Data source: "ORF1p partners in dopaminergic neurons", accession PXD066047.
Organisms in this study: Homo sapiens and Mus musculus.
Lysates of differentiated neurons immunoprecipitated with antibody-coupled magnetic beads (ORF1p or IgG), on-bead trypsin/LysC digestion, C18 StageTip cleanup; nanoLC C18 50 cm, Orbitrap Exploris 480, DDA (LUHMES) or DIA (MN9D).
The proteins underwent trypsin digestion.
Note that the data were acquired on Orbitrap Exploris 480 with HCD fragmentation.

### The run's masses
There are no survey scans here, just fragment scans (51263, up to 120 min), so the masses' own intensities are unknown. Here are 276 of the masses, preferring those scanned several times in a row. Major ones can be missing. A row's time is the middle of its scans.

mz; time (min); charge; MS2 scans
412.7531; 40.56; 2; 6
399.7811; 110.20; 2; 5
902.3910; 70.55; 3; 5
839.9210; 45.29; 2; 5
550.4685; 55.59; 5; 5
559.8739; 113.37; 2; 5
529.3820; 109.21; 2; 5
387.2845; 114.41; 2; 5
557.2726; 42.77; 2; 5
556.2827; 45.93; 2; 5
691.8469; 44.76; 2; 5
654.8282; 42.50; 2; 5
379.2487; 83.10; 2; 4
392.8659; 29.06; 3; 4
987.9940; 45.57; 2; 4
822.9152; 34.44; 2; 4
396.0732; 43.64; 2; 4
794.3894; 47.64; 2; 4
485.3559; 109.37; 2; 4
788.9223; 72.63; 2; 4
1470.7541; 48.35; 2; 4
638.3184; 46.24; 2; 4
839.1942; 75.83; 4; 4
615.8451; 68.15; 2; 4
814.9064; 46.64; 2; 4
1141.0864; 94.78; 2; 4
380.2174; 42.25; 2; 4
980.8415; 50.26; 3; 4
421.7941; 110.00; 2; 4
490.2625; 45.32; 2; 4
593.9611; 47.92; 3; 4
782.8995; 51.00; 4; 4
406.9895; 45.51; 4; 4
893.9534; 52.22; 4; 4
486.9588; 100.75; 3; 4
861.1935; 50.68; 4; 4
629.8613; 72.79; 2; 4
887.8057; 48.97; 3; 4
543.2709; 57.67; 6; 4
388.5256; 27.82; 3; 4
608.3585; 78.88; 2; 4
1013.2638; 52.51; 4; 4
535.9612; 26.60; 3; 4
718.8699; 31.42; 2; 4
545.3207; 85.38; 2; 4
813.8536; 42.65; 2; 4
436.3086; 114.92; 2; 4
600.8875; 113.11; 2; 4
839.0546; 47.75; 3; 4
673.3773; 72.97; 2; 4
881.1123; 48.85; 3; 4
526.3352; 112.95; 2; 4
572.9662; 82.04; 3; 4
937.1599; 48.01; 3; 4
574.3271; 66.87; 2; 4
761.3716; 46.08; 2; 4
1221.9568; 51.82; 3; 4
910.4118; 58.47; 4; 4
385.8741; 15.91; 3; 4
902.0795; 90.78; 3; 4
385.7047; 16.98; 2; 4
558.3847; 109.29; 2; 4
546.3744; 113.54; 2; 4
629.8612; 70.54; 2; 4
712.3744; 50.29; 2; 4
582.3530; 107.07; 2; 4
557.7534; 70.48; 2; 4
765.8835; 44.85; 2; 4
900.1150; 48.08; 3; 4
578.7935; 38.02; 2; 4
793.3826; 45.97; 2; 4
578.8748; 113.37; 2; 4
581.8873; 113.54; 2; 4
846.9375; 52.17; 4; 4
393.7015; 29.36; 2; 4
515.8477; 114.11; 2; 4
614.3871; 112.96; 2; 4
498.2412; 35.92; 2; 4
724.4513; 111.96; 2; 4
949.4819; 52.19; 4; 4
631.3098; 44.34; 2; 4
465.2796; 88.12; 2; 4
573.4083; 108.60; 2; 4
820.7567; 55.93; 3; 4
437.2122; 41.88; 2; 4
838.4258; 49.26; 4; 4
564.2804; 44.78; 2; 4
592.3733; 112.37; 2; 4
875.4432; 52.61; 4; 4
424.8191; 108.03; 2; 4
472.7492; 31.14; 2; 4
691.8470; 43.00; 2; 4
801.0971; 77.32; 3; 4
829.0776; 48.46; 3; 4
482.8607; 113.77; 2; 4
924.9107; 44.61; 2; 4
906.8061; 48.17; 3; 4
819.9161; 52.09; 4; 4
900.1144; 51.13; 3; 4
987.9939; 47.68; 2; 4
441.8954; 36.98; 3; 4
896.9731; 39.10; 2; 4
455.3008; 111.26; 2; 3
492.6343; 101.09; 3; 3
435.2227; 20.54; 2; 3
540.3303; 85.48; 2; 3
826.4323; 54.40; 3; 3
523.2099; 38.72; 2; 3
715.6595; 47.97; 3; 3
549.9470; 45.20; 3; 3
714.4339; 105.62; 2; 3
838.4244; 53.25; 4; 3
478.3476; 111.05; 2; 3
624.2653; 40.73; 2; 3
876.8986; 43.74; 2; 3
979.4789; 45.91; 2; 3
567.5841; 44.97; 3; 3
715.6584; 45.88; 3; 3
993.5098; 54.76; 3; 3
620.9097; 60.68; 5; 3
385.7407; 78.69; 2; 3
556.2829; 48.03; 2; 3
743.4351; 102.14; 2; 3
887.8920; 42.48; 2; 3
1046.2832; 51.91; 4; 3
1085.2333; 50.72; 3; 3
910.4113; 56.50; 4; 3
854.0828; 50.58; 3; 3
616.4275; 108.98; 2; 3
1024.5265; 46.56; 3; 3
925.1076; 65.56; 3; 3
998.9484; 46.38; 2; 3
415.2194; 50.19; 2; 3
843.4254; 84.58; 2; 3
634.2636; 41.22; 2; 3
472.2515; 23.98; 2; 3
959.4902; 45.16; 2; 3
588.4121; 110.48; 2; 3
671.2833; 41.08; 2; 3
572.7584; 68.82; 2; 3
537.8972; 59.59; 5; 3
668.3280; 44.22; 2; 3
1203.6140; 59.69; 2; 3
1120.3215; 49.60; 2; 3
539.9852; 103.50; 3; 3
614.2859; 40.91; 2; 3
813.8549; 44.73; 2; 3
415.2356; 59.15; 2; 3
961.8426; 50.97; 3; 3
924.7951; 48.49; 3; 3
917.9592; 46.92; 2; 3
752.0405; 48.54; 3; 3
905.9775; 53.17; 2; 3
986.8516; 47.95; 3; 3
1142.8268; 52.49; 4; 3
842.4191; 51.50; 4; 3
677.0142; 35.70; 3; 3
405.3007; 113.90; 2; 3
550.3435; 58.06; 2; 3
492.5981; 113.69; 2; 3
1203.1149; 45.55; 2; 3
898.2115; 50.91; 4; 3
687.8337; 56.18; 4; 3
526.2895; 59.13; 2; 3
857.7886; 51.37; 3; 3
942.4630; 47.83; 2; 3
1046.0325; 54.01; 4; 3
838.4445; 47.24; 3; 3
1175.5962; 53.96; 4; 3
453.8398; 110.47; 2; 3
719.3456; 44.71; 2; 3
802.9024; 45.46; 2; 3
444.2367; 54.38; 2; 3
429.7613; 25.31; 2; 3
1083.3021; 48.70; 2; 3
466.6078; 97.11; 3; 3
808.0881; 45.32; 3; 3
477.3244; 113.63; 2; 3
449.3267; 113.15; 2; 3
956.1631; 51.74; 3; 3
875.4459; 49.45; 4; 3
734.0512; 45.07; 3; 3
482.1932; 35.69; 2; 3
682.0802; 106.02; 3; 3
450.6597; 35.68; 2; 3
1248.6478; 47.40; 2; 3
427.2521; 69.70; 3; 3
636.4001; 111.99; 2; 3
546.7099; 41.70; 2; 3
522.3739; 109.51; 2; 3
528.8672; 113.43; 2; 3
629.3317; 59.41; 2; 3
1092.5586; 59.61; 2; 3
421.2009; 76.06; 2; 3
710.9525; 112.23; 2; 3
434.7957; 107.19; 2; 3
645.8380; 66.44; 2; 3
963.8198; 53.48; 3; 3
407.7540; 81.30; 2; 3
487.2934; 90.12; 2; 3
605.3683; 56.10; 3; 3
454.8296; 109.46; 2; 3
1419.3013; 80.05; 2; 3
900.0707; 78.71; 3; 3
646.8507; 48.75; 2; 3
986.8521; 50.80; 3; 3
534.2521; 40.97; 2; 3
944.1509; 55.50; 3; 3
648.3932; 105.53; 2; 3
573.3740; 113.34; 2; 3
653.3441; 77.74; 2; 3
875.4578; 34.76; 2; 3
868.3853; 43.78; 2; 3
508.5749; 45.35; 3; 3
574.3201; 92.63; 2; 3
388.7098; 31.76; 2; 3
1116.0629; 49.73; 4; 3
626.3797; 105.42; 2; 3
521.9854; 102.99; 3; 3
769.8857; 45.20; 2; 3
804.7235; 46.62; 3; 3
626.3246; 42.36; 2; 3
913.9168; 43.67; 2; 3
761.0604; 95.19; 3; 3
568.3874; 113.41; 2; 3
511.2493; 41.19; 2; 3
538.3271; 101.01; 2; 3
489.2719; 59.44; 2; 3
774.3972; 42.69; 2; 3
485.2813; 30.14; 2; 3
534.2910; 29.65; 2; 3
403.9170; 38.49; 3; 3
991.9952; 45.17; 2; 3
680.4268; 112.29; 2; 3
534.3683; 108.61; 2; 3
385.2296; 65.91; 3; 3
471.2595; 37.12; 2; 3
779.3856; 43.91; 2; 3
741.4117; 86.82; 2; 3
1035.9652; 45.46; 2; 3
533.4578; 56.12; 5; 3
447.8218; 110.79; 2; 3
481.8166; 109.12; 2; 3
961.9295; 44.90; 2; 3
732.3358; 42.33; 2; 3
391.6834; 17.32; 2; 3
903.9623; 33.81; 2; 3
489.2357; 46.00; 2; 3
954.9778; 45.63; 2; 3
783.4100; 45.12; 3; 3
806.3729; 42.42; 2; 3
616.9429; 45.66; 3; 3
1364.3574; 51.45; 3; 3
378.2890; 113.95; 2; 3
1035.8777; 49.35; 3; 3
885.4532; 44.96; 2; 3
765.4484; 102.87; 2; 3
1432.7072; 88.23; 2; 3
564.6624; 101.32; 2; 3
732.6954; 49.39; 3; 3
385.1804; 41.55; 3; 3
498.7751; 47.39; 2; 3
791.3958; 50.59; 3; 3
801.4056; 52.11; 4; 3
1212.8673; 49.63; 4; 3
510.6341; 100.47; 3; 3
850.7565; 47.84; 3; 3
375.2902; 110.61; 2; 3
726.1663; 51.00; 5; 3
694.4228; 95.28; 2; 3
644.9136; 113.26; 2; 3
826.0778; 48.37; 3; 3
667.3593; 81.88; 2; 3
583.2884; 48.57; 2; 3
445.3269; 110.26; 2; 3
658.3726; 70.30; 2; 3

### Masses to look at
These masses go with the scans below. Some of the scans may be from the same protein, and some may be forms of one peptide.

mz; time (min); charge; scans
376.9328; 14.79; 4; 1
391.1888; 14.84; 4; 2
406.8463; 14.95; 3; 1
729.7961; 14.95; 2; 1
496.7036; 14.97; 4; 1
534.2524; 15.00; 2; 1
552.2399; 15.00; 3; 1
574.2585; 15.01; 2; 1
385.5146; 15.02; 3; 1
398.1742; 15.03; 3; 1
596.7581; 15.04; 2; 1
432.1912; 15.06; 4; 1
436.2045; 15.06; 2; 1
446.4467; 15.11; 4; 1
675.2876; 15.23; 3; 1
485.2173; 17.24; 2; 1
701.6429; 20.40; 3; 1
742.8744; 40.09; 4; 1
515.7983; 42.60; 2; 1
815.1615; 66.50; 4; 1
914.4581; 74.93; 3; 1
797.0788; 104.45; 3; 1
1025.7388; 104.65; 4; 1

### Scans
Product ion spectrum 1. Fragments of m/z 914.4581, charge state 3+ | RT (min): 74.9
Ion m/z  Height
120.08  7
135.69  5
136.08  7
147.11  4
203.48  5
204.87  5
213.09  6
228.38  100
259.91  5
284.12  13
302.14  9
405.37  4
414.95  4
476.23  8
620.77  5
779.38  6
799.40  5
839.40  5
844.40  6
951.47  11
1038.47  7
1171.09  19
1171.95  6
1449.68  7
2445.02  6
Interpretation: ETAVPGPLGIEDISPNLSPDDKSFSR [60%]; or other [40%]
Source protein: TP53-binding protein 1 (TP53BP1, Q12888), if the peptide is right
Fragment assignments: 120.08 -> imm(F), 213.09 -> b2-H2O, 284.12 -> b3-H2O, 302.14 -> b3, 476.23 -> y8^2, 839.40 -> y15^2, 951.47 -> y8, 1038.47 -> y9, 1171.09 -> y22^2, 1449.68 -> y13

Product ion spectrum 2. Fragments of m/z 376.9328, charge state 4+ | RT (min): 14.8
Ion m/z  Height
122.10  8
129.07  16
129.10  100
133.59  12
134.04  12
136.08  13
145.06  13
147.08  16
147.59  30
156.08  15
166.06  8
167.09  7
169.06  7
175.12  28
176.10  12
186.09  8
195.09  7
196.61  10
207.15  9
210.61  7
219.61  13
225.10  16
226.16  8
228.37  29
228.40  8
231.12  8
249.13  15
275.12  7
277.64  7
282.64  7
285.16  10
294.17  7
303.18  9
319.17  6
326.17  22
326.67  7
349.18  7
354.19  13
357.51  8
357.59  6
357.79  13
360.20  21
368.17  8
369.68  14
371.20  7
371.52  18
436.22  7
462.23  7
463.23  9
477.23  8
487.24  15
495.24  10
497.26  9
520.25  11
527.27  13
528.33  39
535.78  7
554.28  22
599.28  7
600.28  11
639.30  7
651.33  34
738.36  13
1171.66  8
Interpretation: RHGSGSGQSPGHGQR [99%]
Source protein: Hornerin (HRNR, Q86YZ3), a common contaminant
Fragment assignments: 147.59 -> b2^2, 167.09 -> b3-H2O^2, 175.12 -> y1, 176.10 -> b3^2, 210.61 -> b4-H2O^2, 219.61 -> b4^2, 249.13 -> y4^2, 277.64 -> y5^2, 282.64 -> b6-H2O^2, 294.17 -> b2, 303.18 -> y2, 326.17 -> y6^2, 360.20 -> y3, 369.68 -> y7^2, 462.23 -> y9^2, 477.23 -> b5-H2O, 495.24 -> b5, 497.26 -> y4, 554.28 -> y5, 639.30 -> b7, 651.33 -> y6, 738.36 -> y7

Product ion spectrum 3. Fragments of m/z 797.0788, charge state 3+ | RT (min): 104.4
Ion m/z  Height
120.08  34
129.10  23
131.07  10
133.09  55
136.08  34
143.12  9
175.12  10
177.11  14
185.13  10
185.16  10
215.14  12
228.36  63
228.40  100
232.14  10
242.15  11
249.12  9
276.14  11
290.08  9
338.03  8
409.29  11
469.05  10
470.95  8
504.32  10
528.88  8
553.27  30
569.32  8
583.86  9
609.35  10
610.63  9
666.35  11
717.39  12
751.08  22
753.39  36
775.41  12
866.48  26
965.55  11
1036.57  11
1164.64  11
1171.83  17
Interpretation: TFNTPAM(+15.99)YVAIQAVLSLYASGR [90%]
Source protein: Actin, cytoplasmic 2 (ACTG1, P63261) (or a close relative)
Fragment assignments: 120.08 -> imm(F), 136.08 -> imm(Y), 175.12 -> y1, 232.14 -> y2, 249.12 -> b2, 553.27 -> y5, 666.35 -> y6, 753.39 -> y7, 866.48 -> y8, 965.55 -> y9, 1036.57 -> y10, 1164.64 -> y11

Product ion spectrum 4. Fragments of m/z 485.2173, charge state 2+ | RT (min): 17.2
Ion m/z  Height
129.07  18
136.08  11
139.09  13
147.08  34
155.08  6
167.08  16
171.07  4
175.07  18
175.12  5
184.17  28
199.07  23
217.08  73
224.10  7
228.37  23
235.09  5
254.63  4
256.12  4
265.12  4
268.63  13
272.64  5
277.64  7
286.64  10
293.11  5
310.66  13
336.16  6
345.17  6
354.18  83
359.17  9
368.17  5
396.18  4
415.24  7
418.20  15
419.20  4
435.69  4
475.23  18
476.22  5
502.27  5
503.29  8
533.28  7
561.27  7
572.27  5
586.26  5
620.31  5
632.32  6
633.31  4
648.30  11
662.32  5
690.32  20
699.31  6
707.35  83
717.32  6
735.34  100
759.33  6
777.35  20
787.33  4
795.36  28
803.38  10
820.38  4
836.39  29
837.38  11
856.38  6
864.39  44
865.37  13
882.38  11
Interpretation: SSSRGPYES [99%]
Source protein: Hornerin (HRNR, Q86YZ3), a common contaminant
Fragment assignments: 136.08 -> imm(Y), 147.08 -> a2, 155.08 -> int(GP), 175.07 -> b2, 217.08 -> y2-H2O, 235.09 -> y2, 265.12 -> int(YE-CO), 277.64 -> b6-H2O^2, 286.64 -> b6^2, 293.11 -> int(YE), 359.17 -> b7-H2O^2, 368.17 -> b7^2, 418.20 -> b4, 475.23 -> b5, 476.22 -> precursor-H2O^2, 572.27 -> b6, 690.32 -> y6-H2O, 707.35 -> a7, 717.32 -> b7-H2O, 735.34 -> b7, 777.35 -> y7-H2O, 795.36 -> y7, 836.39 -> a8, 864.39 -> b8, 865.37 -> y8-NH3, 882.38 -> y8

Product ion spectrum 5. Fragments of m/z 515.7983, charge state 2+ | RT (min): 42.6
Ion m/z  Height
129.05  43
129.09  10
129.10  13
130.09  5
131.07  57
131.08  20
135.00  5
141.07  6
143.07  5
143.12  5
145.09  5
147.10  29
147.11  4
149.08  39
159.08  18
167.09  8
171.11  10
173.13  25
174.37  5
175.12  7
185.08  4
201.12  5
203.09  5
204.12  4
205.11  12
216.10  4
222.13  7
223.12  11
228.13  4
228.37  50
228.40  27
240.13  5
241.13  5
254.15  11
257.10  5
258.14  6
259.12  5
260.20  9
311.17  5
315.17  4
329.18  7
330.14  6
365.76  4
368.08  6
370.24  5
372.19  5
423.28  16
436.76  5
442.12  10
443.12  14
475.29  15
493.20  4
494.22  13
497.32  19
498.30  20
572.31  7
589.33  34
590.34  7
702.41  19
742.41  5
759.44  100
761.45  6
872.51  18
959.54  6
Interpretation: ASLGLNSQLK [99%]
Source protein: Isoform 2 of Actin filament-associated protein 1 (AFAP1, Q8N556-2)
Fragment assignments: 129.10 -> y1-H2O, 130.09 -> y1-NH3, 131.08 -> a2, 141.07 -> b2-H2O, 147.11 -> y1, 159.08 -> b2, 254.15 -> b3-H2O, 258.14 -> int(SLG), 260.20 -> y2, 311.17 -> b4-H2O, 315.17 -> int(LNS), 329.18 -> b4, 330.14 -> int(NSQ), 370.24 -> y3-H2O, 436.76 -> y8^2, 475.29 -> y4, 572.31 -> y5-NH3, 589.33 -> y5, 702.41 -> y6, 742.41 -> y7-NH3, 759.44 -> y7, 872.51 -> y8, 959.54 -> y9

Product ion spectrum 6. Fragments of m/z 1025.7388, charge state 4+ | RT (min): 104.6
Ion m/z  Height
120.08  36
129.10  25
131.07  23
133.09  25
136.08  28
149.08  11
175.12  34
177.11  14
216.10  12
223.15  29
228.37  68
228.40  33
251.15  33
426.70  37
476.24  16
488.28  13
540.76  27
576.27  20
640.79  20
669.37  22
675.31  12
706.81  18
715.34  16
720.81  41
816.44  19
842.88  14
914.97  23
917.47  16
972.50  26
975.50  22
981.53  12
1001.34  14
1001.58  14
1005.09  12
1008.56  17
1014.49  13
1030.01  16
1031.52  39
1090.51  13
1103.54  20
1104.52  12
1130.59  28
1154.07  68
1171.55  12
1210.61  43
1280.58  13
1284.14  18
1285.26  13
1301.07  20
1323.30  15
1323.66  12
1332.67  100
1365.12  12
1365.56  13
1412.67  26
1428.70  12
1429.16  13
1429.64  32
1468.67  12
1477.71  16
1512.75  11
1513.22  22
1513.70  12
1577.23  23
Interpretation: GGEQEEERFDGMLLAMAQQHEGGVQELVNTFFSFLR [60%]; or other [40%]
Source protein: Nuclear migration protein nudC (NUDC, Q9Y266), if the peptide is right
Fragment assignments: 120.08 -> imm(F), 175.12 -> y1, 216.10 -> a3, 669.37 -> y5, 816.44 -> y6, 917.47 -> y7, 1014.49 -> y8-NH3, 1031.52 -> y8, 1130.59 -> y9, 1154.07 -> y20^2, 1210.61 -> y21-H2O^2, 1365.56 -> b12

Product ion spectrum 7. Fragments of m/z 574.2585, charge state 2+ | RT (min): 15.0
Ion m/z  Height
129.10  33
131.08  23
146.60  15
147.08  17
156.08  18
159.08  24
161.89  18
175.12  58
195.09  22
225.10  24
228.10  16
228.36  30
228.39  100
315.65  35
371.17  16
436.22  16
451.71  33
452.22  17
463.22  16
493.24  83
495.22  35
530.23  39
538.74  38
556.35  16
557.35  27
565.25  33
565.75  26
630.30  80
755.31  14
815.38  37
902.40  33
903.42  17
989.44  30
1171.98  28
Interpretation: ASSSGQHGSSSR [99%]
Source protein: Hornerin (HRNR, Q86YZ3), a common contaminant
Fragment assignments: 131.08 -> a2, 159.08 -> b2, 175.12 -> y1, 195.09 -> int(HG), 228.10 -> b3-H2O, 315.65 -> y6^2, 371.17 -> y7-NH3^2, 436.22 -> y4, 451.71 -> y9^2, 493.24 -> y5, 495.22 -> y10^2, 530.23 -> y11-NH3^2, 538.74 -> y11^2, 565.25 -> precursor-H2O^2, 565.75 -> precursor-NH3^2, 630.30 -> y6, 815.38 -> y8, 902.40 -> y9, 989.44 -> y10

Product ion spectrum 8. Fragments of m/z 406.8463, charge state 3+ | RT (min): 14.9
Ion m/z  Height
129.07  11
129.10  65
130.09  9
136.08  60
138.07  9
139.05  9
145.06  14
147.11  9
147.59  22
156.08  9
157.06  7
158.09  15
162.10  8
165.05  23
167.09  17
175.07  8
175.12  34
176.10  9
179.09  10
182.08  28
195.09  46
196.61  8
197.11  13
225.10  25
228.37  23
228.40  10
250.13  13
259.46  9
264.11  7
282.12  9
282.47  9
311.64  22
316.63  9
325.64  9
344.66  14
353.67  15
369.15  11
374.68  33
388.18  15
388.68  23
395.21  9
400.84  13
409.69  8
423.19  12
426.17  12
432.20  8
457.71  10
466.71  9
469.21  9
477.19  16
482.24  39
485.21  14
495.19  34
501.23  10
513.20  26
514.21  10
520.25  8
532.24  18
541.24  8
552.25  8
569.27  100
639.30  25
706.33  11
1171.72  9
Interpretation: HGSGSSHSSGYR [99%]
Source protein: Hornerin (HRNR, Q86YZ3), a common contaminant
Fragment assignments: 136.08 -> imm(Y), 145.06 -> int(GS), 157.06 -> int(SS-H2O), 158.09 -> y1-NH3, 167.09 -> a2, 175.07 -> int(SS), 175.12 -> y1, 195.09 -> b2, 197.11 -> int(SH-CO), 225.10 -> int(SH), 264.11 -> b3-H2O, 282.12 -> b3, 316.63 -> b7-H2O^2, 325.64 -> b7^2, 344.66 -> y6-H2O^2, 353.67 -> y6^2, 369.15 -> b8^2, 388.18 -> y7-H2O^2, 395.21 -> y3, 400.84 -> precursor-H2O^3, 426.17 -> b5, 469.21 -> y9^2, 482.24 -> y4, 485.21 -> a6, 495.19 -> b6-H2O, 513.20 -> b6, 532.24 -> y11-H2O^2, 541.24 -> y11^2, 552.25 -> y5-NH3, 569.27 -> y5, 706.33 -> y6

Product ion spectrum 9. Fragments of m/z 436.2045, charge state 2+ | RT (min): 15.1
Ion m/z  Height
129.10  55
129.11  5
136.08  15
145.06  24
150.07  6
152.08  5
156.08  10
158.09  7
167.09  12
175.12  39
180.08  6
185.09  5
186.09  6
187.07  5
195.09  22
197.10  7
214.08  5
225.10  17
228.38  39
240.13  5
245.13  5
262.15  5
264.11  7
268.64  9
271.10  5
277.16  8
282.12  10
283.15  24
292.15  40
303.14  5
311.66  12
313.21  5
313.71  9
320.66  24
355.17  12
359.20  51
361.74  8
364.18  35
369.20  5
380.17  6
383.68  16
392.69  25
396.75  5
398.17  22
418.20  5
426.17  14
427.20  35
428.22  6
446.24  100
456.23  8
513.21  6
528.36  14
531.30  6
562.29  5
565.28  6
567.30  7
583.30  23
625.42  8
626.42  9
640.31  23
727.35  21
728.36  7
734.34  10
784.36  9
Interpretation: SGSGHSPSR [99%]
Source protein: Hornerin (HRNR, Q86YZ3), a common contaminant
Fragment assignments: 129.11 -> imm(R), 145.06 -> b2, 158.09 -> y1-NH3, 167.09 -> int(GH-CO), 175.12 -> y1, 185.09 -> int(SP), 195.09 -> int(GH), 197.10 -> int(HS-CO), 214.08 -> b3-H2O, 225.10 -> int(HS), 245.13 -> y2-NH3, 262.15 -> y2, 264.11 -> int(SGH-H2O), 271.10 -> b4-H2O, 282.12 -> int(SGH), 283.15 -> y5-H2O^2, 292.15 -> y5^2, 311.66 -> y6-H2O^2, 320.66 -> y6^2, 355.17 -> y7-H2O^2, 359.20 -> y3, 364.18 -> y7^2, 383.68 -> y8-H2O^2, 392.69 -> y8^2, 426.17 -> b5, 427.20 -> precursor-H2O^2, 446.24 -> y4, 513.21 -> b6, 565.28 -> y5-H2O, 583.30 -> y5, 640.31 -> y6, 727.35 -> y7, 784.36 -> y8

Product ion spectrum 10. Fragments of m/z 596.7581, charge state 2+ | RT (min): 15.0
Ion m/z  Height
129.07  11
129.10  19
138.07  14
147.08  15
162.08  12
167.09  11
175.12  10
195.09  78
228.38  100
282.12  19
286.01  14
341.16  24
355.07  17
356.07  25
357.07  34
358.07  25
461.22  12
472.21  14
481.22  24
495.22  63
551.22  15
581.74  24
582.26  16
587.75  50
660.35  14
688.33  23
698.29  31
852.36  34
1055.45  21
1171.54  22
Interpretation: HGSGSGQSPGHGQ [99%]
Source protein: Hornerin (HRNR, Q86YZ3), a common contaminant
Fragment assignments: 129.07 -> y1-H2O, 147.08 -> y1, 167.09 -> a2, 195.09 -> b2, 282.12 -> b3, 341.16 -> y3, 495.22 -> y5, 582.26 -> y6, 587.75 -> precursor-H2O^2, 698.29 -> b8, 852.36 -> b10, 1055.45 -> y12

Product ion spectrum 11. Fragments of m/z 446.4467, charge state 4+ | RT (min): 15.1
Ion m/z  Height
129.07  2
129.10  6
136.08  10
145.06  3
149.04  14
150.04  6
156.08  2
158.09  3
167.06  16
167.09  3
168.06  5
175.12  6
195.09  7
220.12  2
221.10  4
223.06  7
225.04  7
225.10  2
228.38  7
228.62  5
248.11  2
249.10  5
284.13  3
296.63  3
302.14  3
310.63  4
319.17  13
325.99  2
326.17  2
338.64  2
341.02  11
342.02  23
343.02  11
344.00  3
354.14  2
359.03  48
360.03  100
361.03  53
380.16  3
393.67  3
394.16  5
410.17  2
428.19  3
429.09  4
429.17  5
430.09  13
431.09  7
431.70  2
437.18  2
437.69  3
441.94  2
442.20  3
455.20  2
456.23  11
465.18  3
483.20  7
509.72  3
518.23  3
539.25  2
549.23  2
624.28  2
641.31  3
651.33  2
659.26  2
Interpretation: QHGSGSGHSSGYGQHGSR [90%]
Source protein: Hornerin (HRNR, Q86YZ3), a common contaminant
Fragment assignments: 136.08 -> imm(Y), 158.09 -> y1-NH3, 175.12 -> y1, 225.10 -> b5-H2O^2, 228.62 -> y4^2, 248.11 -> b2-H2O, 249.10 -> b2-NH3, 284.13 -> y5-NH3^2, 302.14 -> y3-NH3, 319.17 -> y3, 410.17 -> b4, 441.94 -> precursor-H2O^4, 442.20 -> precursor-NH3^4, 456.23 -> y4, 509.72 -> y10-NH3^2, 518.23 -> y10^2, 624.28 -> y6-NH3, 641.31 -> y6

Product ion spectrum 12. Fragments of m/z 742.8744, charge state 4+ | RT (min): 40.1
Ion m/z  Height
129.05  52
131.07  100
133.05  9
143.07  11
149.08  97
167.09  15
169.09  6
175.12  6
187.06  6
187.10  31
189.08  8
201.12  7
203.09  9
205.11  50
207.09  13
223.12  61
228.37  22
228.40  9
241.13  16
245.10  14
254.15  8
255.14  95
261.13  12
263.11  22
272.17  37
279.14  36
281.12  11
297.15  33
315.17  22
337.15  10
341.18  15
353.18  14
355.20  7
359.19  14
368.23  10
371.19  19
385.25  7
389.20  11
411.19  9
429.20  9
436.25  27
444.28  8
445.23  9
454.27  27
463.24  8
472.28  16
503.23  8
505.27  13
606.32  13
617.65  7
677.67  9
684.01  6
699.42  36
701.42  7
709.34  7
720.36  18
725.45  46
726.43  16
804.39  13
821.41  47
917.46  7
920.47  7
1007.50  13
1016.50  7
Interpretation: LSADKLSSNHYKYPASAQSVTNTSSVGR [90%]
Source protein: Isoform 2 of Actin filament-associated protein 1 (AFAP1, Q8N556-2)
Fragment assignments: 175.12 -> y1, 201.12 -> b2, 254.15 -> b3-H2O, 505.27 -> y5, 606.32 -> y6, 720.36 -> y7, 804.39 -> y8-NH3, 821.41 -> y8, 917.46 -> b17^2, 920.47 -> y9, 1007.50 -> y10, 1016.50 -> b19-NH3^2

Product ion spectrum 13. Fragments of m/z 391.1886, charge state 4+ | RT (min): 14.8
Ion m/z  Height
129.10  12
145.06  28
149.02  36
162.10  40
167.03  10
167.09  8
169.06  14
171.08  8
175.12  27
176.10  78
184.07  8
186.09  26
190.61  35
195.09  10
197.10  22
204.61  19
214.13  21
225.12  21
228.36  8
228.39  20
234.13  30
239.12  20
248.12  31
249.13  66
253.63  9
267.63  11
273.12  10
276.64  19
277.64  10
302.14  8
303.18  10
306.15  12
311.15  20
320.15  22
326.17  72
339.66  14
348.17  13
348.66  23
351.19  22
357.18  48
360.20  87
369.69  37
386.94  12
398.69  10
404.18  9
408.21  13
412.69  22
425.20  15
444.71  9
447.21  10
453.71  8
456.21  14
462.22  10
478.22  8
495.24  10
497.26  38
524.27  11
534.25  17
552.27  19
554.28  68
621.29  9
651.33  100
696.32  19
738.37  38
Relative to scan 2, this peptide measures about 57.02 Da heavier. Shared peaks include scan 2's y4^2, y5, y5^2, y6, y6^2, y7, y7^2 and y9^2. Moved by the same mass, divided by the ion's charge: scan 2's b2 to 351.19 (b3 here), b2^2 to 176.10 (b3^2 here), b3^2 to 204.61 (b4^2 here), b4^2 to 248.12 (b5^2 here), b5 to 552.27 (b6 here).
Interpretation: GRHGSGSGQSPGHGQR [99%]
Source protein: Hornerin (HRNR, Q86YZ3), a common contaminant
Fragment assignments: 145.06 -> int(GS), 167.09 -> b3-H2O^2, 175.12 -> y1, 176.10 -> b3^2, 186.09 -> int(GQ), 195.09 -> int(HG), 197.10 -> b2-NH3, 204.61 -> b4^2, 214.13 -> b2, 239.12 -> b5-H2O^2, 248.12 -> b5^2, 249.13 -> y4^2, 267.63 -> b6-H2O^2, 273.12 -> int(SGQ), 276.64 -> b6^2, 277.64 -> y5^2, 303.18 -> y2, 311.15 -> b7-H2O^2, 320.15 -> b7^2, 326.17 -> y6^2, 339.66 -> b8-H2O^2, 348.66 -> b8^2, 351.19 -> b3, 360.20 -> y3, 369.69 -> y7^2, 386.94 -> precursor-NH3^4, 404.18 -> b9-NH3^2, 408.21 -> b4, 412.69 -> b9^2, 425.20 -> y8-NH3^2, 447.21 -> b10-H2O^2, 453.71 -> y9-NH3^2, 456.21 -> b10^2, 462.22 -> y9^2, 478.22 -> b5-NH3, 495.24 -> b5, 497.26 -> y4, 524.27 -> a6, 534.25 -> y11^2, 552.27 -> b6, 554.28 -> y5, 621.29 -> b7-H2O, 651.33 -> y6, 696.32 -> b8, 738.37 -> y7

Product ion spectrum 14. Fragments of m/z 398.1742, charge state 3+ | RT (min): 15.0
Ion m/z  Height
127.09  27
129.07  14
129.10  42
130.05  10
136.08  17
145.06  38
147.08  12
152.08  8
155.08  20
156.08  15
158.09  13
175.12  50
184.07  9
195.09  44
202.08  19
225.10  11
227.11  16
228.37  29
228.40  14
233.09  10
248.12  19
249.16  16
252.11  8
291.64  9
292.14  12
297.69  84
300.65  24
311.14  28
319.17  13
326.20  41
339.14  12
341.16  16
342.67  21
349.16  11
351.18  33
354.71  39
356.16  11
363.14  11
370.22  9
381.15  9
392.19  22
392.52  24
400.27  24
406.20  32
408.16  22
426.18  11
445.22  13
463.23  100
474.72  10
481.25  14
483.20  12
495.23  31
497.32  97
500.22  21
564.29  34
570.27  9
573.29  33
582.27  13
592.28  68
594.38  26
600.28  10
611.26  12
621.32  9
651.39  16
Same neutral mass as scan 10, in a different charge state and at about the same time. The peaks in common include that scan's b2, y1, y3, y5 and y6.
Interpretation: HGSGSGQSPGHGQ [99%]
Source protein: Hornerin (HRNR, Q86YZ3), a common contaminant
Fragment assignments: 129.07 -> y1-H2O, 130.05 -> y1-NH3, 147.08 -> y1, 195.09 -> b2, 233.09 -> b6-H2O^2, 248.12 -> y5^2, 291.64 -> y6^2, 339.14 -> b4, 341.16 -> y3, 381.15 -> y4-NH3, 408.16 -> b5-H2O, 426.18 -> b5, 483.20 -> b6, 495.23 -> y5, 582.27 -> y6, 611.26 -> b7

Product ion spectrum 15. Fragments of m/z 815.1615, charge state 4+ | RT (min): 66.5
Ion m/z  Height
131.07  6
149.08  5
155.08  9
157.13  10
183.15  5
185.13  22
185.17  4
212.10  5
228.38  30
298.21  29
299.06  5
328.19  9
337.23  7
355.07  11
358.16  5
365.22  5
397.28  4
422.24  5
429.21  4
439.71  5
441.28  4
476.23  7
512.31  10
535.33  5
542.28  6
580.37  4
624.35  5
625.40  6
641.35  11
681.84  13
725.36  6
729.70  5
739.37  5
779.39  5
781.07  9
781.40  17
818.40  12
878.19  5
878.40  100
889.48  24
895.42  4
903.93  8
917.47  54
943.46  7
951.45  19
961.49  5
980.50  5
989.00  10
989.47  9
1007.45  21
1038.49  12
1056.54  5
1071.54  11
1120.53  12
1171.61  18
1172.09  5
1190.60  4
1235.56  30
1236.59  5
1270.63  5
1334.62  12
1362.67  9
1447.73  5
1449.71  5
Interpretation: TTGTRETAVPGPLGIEDISPNLSPDDKSFSR [90%]
Source protein: TP53-binding protein 1 (TP53BP1, Q12888)
Fragment assignments: 358.16 -> int(IED), 365.22 -> int(PGPL), 422.24 -> int(PGPLG), 476.23 -> y8^2, 535.33 -> int(PGPLGI), 624.35 -> y5, 641.35 -> b13^2, 681.84 -> y12^2, 725.36 -> y13^2, 729.70 -> y20^3, 739.37 -> y6, 781.07 -> y22^3, 781.40 -> y22^3+i, 818.40 -> b8, 889.48 -> a9, 895.42 -> y16-NH3^2, 903.93 -> y16^2, 917.47 -> b9, 951.45 -> y8, 989.00 -> y18^2, 1038.49 -> y9, 1071.54 -> b11, 1362.67 -> y12, 1449.71 -> y13

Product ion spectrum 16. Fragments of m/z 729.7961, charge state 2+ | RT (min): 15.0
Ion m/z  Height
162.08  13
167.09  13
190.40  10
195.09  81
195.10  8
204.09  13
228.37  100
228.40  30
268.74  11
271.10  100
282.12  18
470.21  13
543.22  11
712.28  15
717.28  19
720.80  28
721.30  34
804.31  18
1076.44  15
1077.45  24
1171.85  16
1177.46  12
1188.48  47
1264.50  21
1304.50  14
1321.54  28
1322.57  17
Interpretation: HGSTSGQSSSSGQHD [99%]
Source protein: Hornerin (HRNR, Q86YZ3), a common contaminant
Fragment assignments: 167.09 -> a2, 195.09 -> b2, 271.10 -> y2, 282.12 -> b3, 543.22 -> y5, 717.28 -> y7, 720.80 -> precursor-H2O^2, 721.30 -> precursor-NH3^2, 804.31 -> y8, 1076.44 -> y11, 1177.46 -> y12, 1188.48 -> b13, 1264.50 -> y13, 1304.50 -> y14-NH3, 1321.54 -> y14

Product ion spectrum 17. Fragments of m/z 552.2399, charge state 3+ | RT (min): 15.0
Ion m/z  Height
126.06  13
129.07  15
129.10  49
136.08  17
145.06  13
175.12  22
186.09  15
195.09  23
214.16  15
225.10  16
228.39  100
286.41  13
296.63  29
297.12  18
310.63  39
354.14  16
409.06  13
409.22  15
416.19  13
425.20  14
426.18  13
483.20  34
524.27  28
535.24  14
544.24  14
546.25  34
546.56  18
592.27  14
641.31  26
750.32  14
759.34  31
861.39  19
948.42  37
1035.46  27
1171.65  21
Interpretation: HGSGSGHSSGYGQHGSR [99%]
Source protein: Hornerin (HRNR, Q86YZ3), a common contaminant
Fragment assignments: 136.08 -> imm(Y), 145.06 -> int(GS), 175.12 -> y1, 186.09 -> int(GQ), 195.09 -> b2, 225.10 -> int(HS), 310.63 -> b7^2, 354.14 -> b8^2, 426.18 -> b5, 483.20 -> b6, 546.25 -> precursor-H2O^3, 546.56 -> precursor-NH3^3, 641.31 -> y6, 750.32 -> y16-H2O^2, 759.34 -> y16^2, 861.39 -> y8, 948.42 -> y9, 1035.46 -> y10

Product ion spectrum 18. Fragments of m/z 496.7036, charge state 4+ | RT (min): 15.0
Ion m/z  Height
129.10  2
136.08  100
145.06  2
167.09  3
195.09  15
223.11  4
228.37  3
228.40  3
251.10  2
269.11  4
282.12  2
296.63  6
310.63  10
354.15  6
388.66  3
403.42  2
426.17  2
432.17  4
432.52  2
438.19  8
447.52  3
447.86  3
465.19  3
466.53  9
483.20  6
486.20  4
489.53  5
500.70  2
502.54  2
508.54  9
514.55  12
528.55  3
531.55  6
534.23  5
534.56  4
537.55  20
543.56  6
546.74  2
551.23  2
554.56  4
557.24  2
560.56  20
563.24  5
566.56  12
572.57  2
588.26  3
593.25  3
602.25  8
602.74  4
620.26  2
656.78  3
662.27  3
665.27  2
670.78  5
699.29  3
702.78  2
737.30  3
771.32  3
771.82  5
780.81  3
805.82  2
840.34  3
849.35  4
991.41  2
Interpretation: HGSGSGHSSSHGQHGSGSSYS [99%]
Source protein: Hornerin (HRNR, Q86YZ3), a common contaminant
Fragment assignments: 136.08 -> imm(Y), 145.06 -> int(GS), 167.09 -> a2, 195.09 -> b2, 251.10 -> y2-H2O, 269.11 -> y2, 282.12 -> b3, 310.63 -> b7^2, 354.15 -> b8^2, 388.66 -> b9-H2O^2, 426.17 -> b5, 432.17 -> b10-H2O^2, 447.52 -> b14^3, 447.86 -> b14^3+i, 465.19 -> b6-H2O, 466.53 -> b15^3, 483.20 -> b6, 500.70 -> b11-H2O^2, 514.55 -> b17^3, 543.56 -> b18^3, 572.57 -> b19^3, 593.25 -> b13-H2O^2, 602.25 -> b13^2, 620.26 -> b7, 662.27 -> b14-NH3^2, 670.78 -> b14^2, 699.29 -> b15^2, 771.32 -> b17^2, 805.82 -> b18-H2O^2, 849.35 -> b19-H2O^2

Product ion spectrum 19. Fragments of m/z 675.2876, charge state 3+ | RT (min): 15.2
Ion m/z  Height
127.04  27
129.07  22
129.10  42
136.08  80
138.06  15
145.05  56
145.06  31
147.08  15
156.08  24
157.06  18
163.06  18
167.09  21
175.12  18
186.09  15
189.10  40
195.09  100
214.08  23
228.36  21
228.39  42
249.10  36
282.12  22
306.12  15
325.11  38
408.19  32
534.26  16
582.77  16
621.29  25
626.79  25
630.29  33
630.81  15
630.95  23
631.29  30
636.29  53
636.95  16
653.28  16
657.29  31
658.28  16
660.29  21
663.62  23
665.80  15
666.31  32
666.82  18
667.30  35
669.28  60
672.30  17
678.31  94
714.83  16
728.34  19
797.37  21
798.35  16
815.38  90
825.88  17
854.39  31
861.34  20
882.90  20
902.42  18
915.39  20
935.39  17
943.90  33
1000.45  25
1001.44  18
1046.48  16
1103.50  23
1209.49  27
Interpretation: HGSSSGSSSSYGQHGSGSRQS [90%]
Source protein: Hornerin (HRNR, Q86YZ3), a common contaminant
Fragment assignments: 136.08 -> imm(Y), 167.09 -> a2, 195.09 -> b2, 282.12 -> b3, 408.19 -> y8^2, 534.26 -> y5, 621.29 -> y6, 660.29 -> y13-H2O^2, 669.28 -> precursor-H2O^3, 678.31 -> y7, 797.37 -> y8-H2O, 798.35 -> y8-NH3, 815.38 -> y8, 861.34 -> b10, 915.39 -> y19^2, 935.39 -> y20-NH3^2, 943.90 -> y20^2, 1000.45 -> y10, 1209.49 -> b13

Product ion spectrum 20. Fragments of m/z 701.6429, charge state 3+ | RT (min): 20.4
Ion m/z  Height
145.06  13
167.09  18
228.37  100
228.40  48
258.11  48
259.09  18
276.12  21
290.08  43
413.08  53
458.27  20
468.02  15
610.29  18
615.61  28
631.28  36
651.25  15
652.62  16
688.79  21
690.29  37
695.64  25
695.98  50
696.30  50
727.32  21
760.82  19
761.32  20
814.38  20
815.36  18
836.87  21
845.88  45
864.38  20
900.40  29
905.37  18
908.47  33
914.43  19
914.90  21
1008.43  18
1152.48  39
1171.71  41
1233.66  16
Interpretation: SSSRGPYESGSGHSSGLGHQE [90%]
Source protein: Hornerin (HRNR, Q86YZ3), a common contaminant
Fragment assignments: 258.11 -> y2-H2O, 259.09 -> y2-NH3, 276.12 -> y2, 688.79 -> b14^2, 695.64 -> precursor-H2O^3, 695.98 -> precursor-NH3^3, 727.32 -> y7, 760.82 -> b16^2, 761.32 -> b16^2+i, 814.38 -> y8, 836.87 -> b18-H2O^2, 845.88 -> b18^2, 864.38 -> b8, 1008.43 -> b10, 1152.48 -> b12

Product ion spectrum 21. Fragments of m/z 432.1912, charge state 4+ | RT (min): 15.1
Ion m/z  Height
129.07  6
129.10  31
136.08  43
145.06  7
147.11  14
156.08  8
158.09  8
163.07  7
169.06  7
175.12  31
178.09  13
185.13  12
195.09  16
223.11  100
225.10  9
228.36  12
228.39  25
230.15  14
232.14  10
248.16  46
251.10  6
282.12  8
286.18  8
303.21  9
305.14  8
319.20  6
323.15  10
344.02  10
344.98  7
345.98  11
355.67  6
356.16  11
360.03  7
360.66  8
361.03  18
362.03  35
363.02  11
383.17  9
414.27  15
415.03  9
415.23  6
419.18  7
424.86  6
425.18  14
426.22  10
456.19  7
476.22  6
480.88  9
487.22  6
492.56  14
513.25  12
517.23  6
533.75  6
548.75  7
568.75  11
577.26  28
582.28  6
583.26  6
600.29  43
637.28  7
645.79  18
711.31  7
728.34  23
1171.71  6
Interpretation: SYGQHGSGSHQSSGHGR [99%]
Source protein: Hornerin (HRNR, Q86YZ3), a common contaminant
Fragment assignments: 136.08 -> imm(Y), 145.06 -> int(GS), 158.09 -> y1-NH3, 175.12 -> y1, 195.09 -> int(HG), 223.11 -> a2, 225.10 -> int(SH), 232.14 -> y2, 251.10 -> b2, 282.12 -> int(HGS), 323.15 -> int(GQH), 355.67 -> y7-H2O^2, 356.16 -> y7-NH3^2, 426.22 -> y4, 492.56 -> y15^3, 513.25 -> y5, 548.75 -> y11^2, 568.75 -> y12-NH3^2, 577.26 -> y12^2, 582.28 -> y6-H2O, 583.26 -> y6-NH3, 600.29 -> y6, 637.28 -> y13-NH3^2, 645.79 -> y13^2, 711.31 -> y7-NH3, 728.34 -> y7

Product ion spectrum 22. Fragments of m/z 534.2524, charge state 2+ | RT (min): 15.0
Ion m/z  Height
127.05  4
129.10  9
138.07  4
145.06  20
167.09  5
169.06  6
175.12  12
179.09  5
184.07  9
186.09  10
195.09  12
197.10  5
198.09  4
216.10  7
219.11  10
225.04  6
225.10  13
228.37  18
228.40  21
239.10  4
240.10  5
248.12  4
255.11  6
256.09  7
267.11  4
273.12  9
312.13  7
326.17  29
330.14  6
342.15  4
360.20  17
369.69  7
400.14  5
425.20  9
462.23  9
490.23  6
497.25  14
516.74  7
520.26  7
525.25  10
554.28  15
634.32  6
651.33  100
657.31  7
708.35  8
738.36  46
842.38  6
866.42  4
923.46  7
Relative to scan 2, the neutral mass is about 437.21 Da lighter. Recurring here: that scan's y3, y4, y5, y6, y6^2, y7, y7^2 and y9^2.
Interpretation: GSGQSPGHGQR [99%]
Source protein: Hornerin (HRNR, Q86YZ3), a common contaminant
Fragment assignments: 127.05 -> b2-H2O, 145.06 -> b2, 167.09 -> int(GH-CO), 175.12 -> y1, 184.07 -> b3-H2O, 186.09 -> int(GQ), 195.09 -> int(GH), 198.09 -> int(QS-H2O), 216.10 -> int(QS), 255.11 -> int(SGQ-H2O), 273.12 -> int(SGQ), 312.13 -> b4-H2O, 326.17 -> y6^2, 330.14 -> b4, 360.20 -> y3, 369.69 -> y7^2, 400.14 -> b5-NH3, 425.20 -> y8-NH3^2, 462.23 -> y9^2, 497.25 -> y4, 525.25 -> precursor-H2O^2, 554.28 -> y5, 651.33 -> y6, 738.36 -> y7, 866.42 -> y8

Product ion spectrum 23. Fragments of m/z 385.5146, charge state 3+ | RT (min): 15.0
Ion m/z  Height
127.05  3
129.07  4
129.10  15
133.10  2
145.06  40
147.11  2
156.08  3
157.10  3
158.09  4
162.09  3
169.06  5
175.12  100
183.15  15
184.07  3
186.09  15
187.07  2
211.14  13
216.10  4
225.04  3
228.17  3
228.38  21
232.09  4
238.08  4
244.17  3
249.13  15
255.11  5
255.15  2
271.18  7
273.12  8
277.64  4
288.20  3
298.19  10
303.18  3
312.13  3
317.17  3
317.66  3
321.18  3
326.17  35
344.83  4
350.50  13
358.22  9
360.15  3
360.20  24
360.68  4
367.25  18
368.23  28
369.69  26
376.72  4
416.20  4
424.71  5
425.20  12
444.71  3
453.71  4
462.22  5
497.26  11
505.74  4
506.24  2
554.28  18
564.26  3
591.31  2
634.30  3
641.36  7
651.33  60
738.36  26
Against scan 22, the neutral mass is about 87.03 Da heavier. Recurring here: scan 22's y3, y4, y5, y6, y6^2, y7, y7^2 and y9^2. Shifted by that mass: that scan's b2 to 232.09 (b3 here).
Interpretation: SGSGQSPGHGQR [99%]
Source protein: Hornerin (HRNR, Q86YZ3), a common contaminant
Fragment assignments: 127.05 -> b2-H2O, 145.06 -> b2, 158.09 -> y1-NH3, 175.12 -> y1, 186.09 -> int(GQ), 216.10 -> int(QS), 232.09 -> b3, 249.13 -> y4^2, 255.11 -> int(SGQ-H2O), 273.12 -> int(SGQ), 277.64 -> y5^2, 303.18 -> y2, 317.66 -> y6-NH3^2, 326.17 -> y6^2, 360.15 -> int(SGQS), 360.20 -> y3, 360.68 -> y7-H2O^2, 369.69 -> y7^2, 424.71 -> y8-H2O^2, 425.20 -> y8-NH3^2, 453.71 -> y9-NH3^2, 462.22 -> y9^2, 497.26 -> y4, 505.74 -> y10^2, 554.28 -> y5, 634.30 -> y6-NH3, 651.33 -> y6, 738.36 -> y7

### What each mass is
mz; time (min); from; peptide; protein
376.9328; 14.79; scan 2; RHGSGSGQSPGHGQR; HRNR, a contaminant
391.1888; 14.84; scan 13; GRHGSGSGQSPGHGQR; HRNR, a contaminant
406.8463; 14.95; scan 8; HGSGSSHSSGYR; HRNR, a contaminant
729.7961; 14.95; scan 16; HGSTSGQSSSSGQHD; HRNR, a contaminant
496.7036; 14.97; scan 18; HGSGSGHSSSHGQHGSGSSYS; HRNR, a contaminant
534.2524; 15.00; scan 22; GSGQSPGHGQR; HRNR, a contaminant
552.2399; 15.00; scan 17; HGSGSGHSSGYGQHGSR; HRNR, a contaminant
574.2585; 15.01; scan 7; ASSSGQHGSSSR; HRNR, a contaminant
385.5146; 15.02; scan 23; SGSGQSPGHGQR; HRNR, a contaminant
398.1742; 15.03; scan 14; HGSGSGQSPGHGQ; HRNR, a contaminant
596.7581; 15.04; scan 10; HGSGSGQSPGHGQ; HRNR, a contaminant
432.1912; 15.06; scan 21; SYGQHGSGSHQSSGHGR; HRNR, a contaminant
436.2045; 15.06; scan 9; SGSGHSPSR; HRNR, a contaminant
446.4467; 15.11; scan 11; QHGSGSGHSSGYGQHGSR; HRNR, a contaminant
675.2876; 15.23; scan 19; HGSSSGSSSSYGQHGSGSRQS; HRNR, a contaminant
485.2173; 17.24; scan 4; SSSRGPYES; HRNR, a contaminant
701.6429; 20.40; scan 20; SSSRGPYESGSGHSSGLGHQE; HRNR, a contaminant
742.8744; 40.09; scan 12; LSADKLSSNHYKYPASAQSVTNTSSVGR; AFAP1
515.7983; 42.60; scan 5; ASLGLNSQLK; AFAP1
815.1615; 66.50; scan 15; TTGTRETAVPGPLGIEDISPNLSPDDKSFSR; TP53BP1
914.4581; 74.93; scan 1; ETAVPGPLGIEDISPNLSPDDKSFSR (uncertain); TP53BP1, if the peptide is right
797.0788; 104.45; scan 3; TFNTPAM(+15.99)YVAIQAVLSLYASGR; ACTG1 (or a close relative)
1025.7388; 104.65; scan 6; GGEQEEERFDGMLLAMAQQHEGGVQELVNTFFSFLR (uncertain); NUDC, if the peptide is right

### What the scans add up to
- Scans 2, 4, 7, 8, 9, 10, 11, 13, 14, 16, 17, 18, 19, 20, 21, 22 and 23: 16 peptides of Hornerin (HRNR, Q86YZ3), a common contaminant. These scans cover residues 246-263, 312-332, 384-395, 418-429, 568-588, 716-727, 751-767, 770-778, 844-858, 881-896 and 973-993 of its 2850 residues.
- Scans 5 and 12: 2 peptides of Isoform 2 of Actin filament-associated protein 1 (AFAP1, Q8N556-2). These scans cover residues 559-596 of its 814 residues.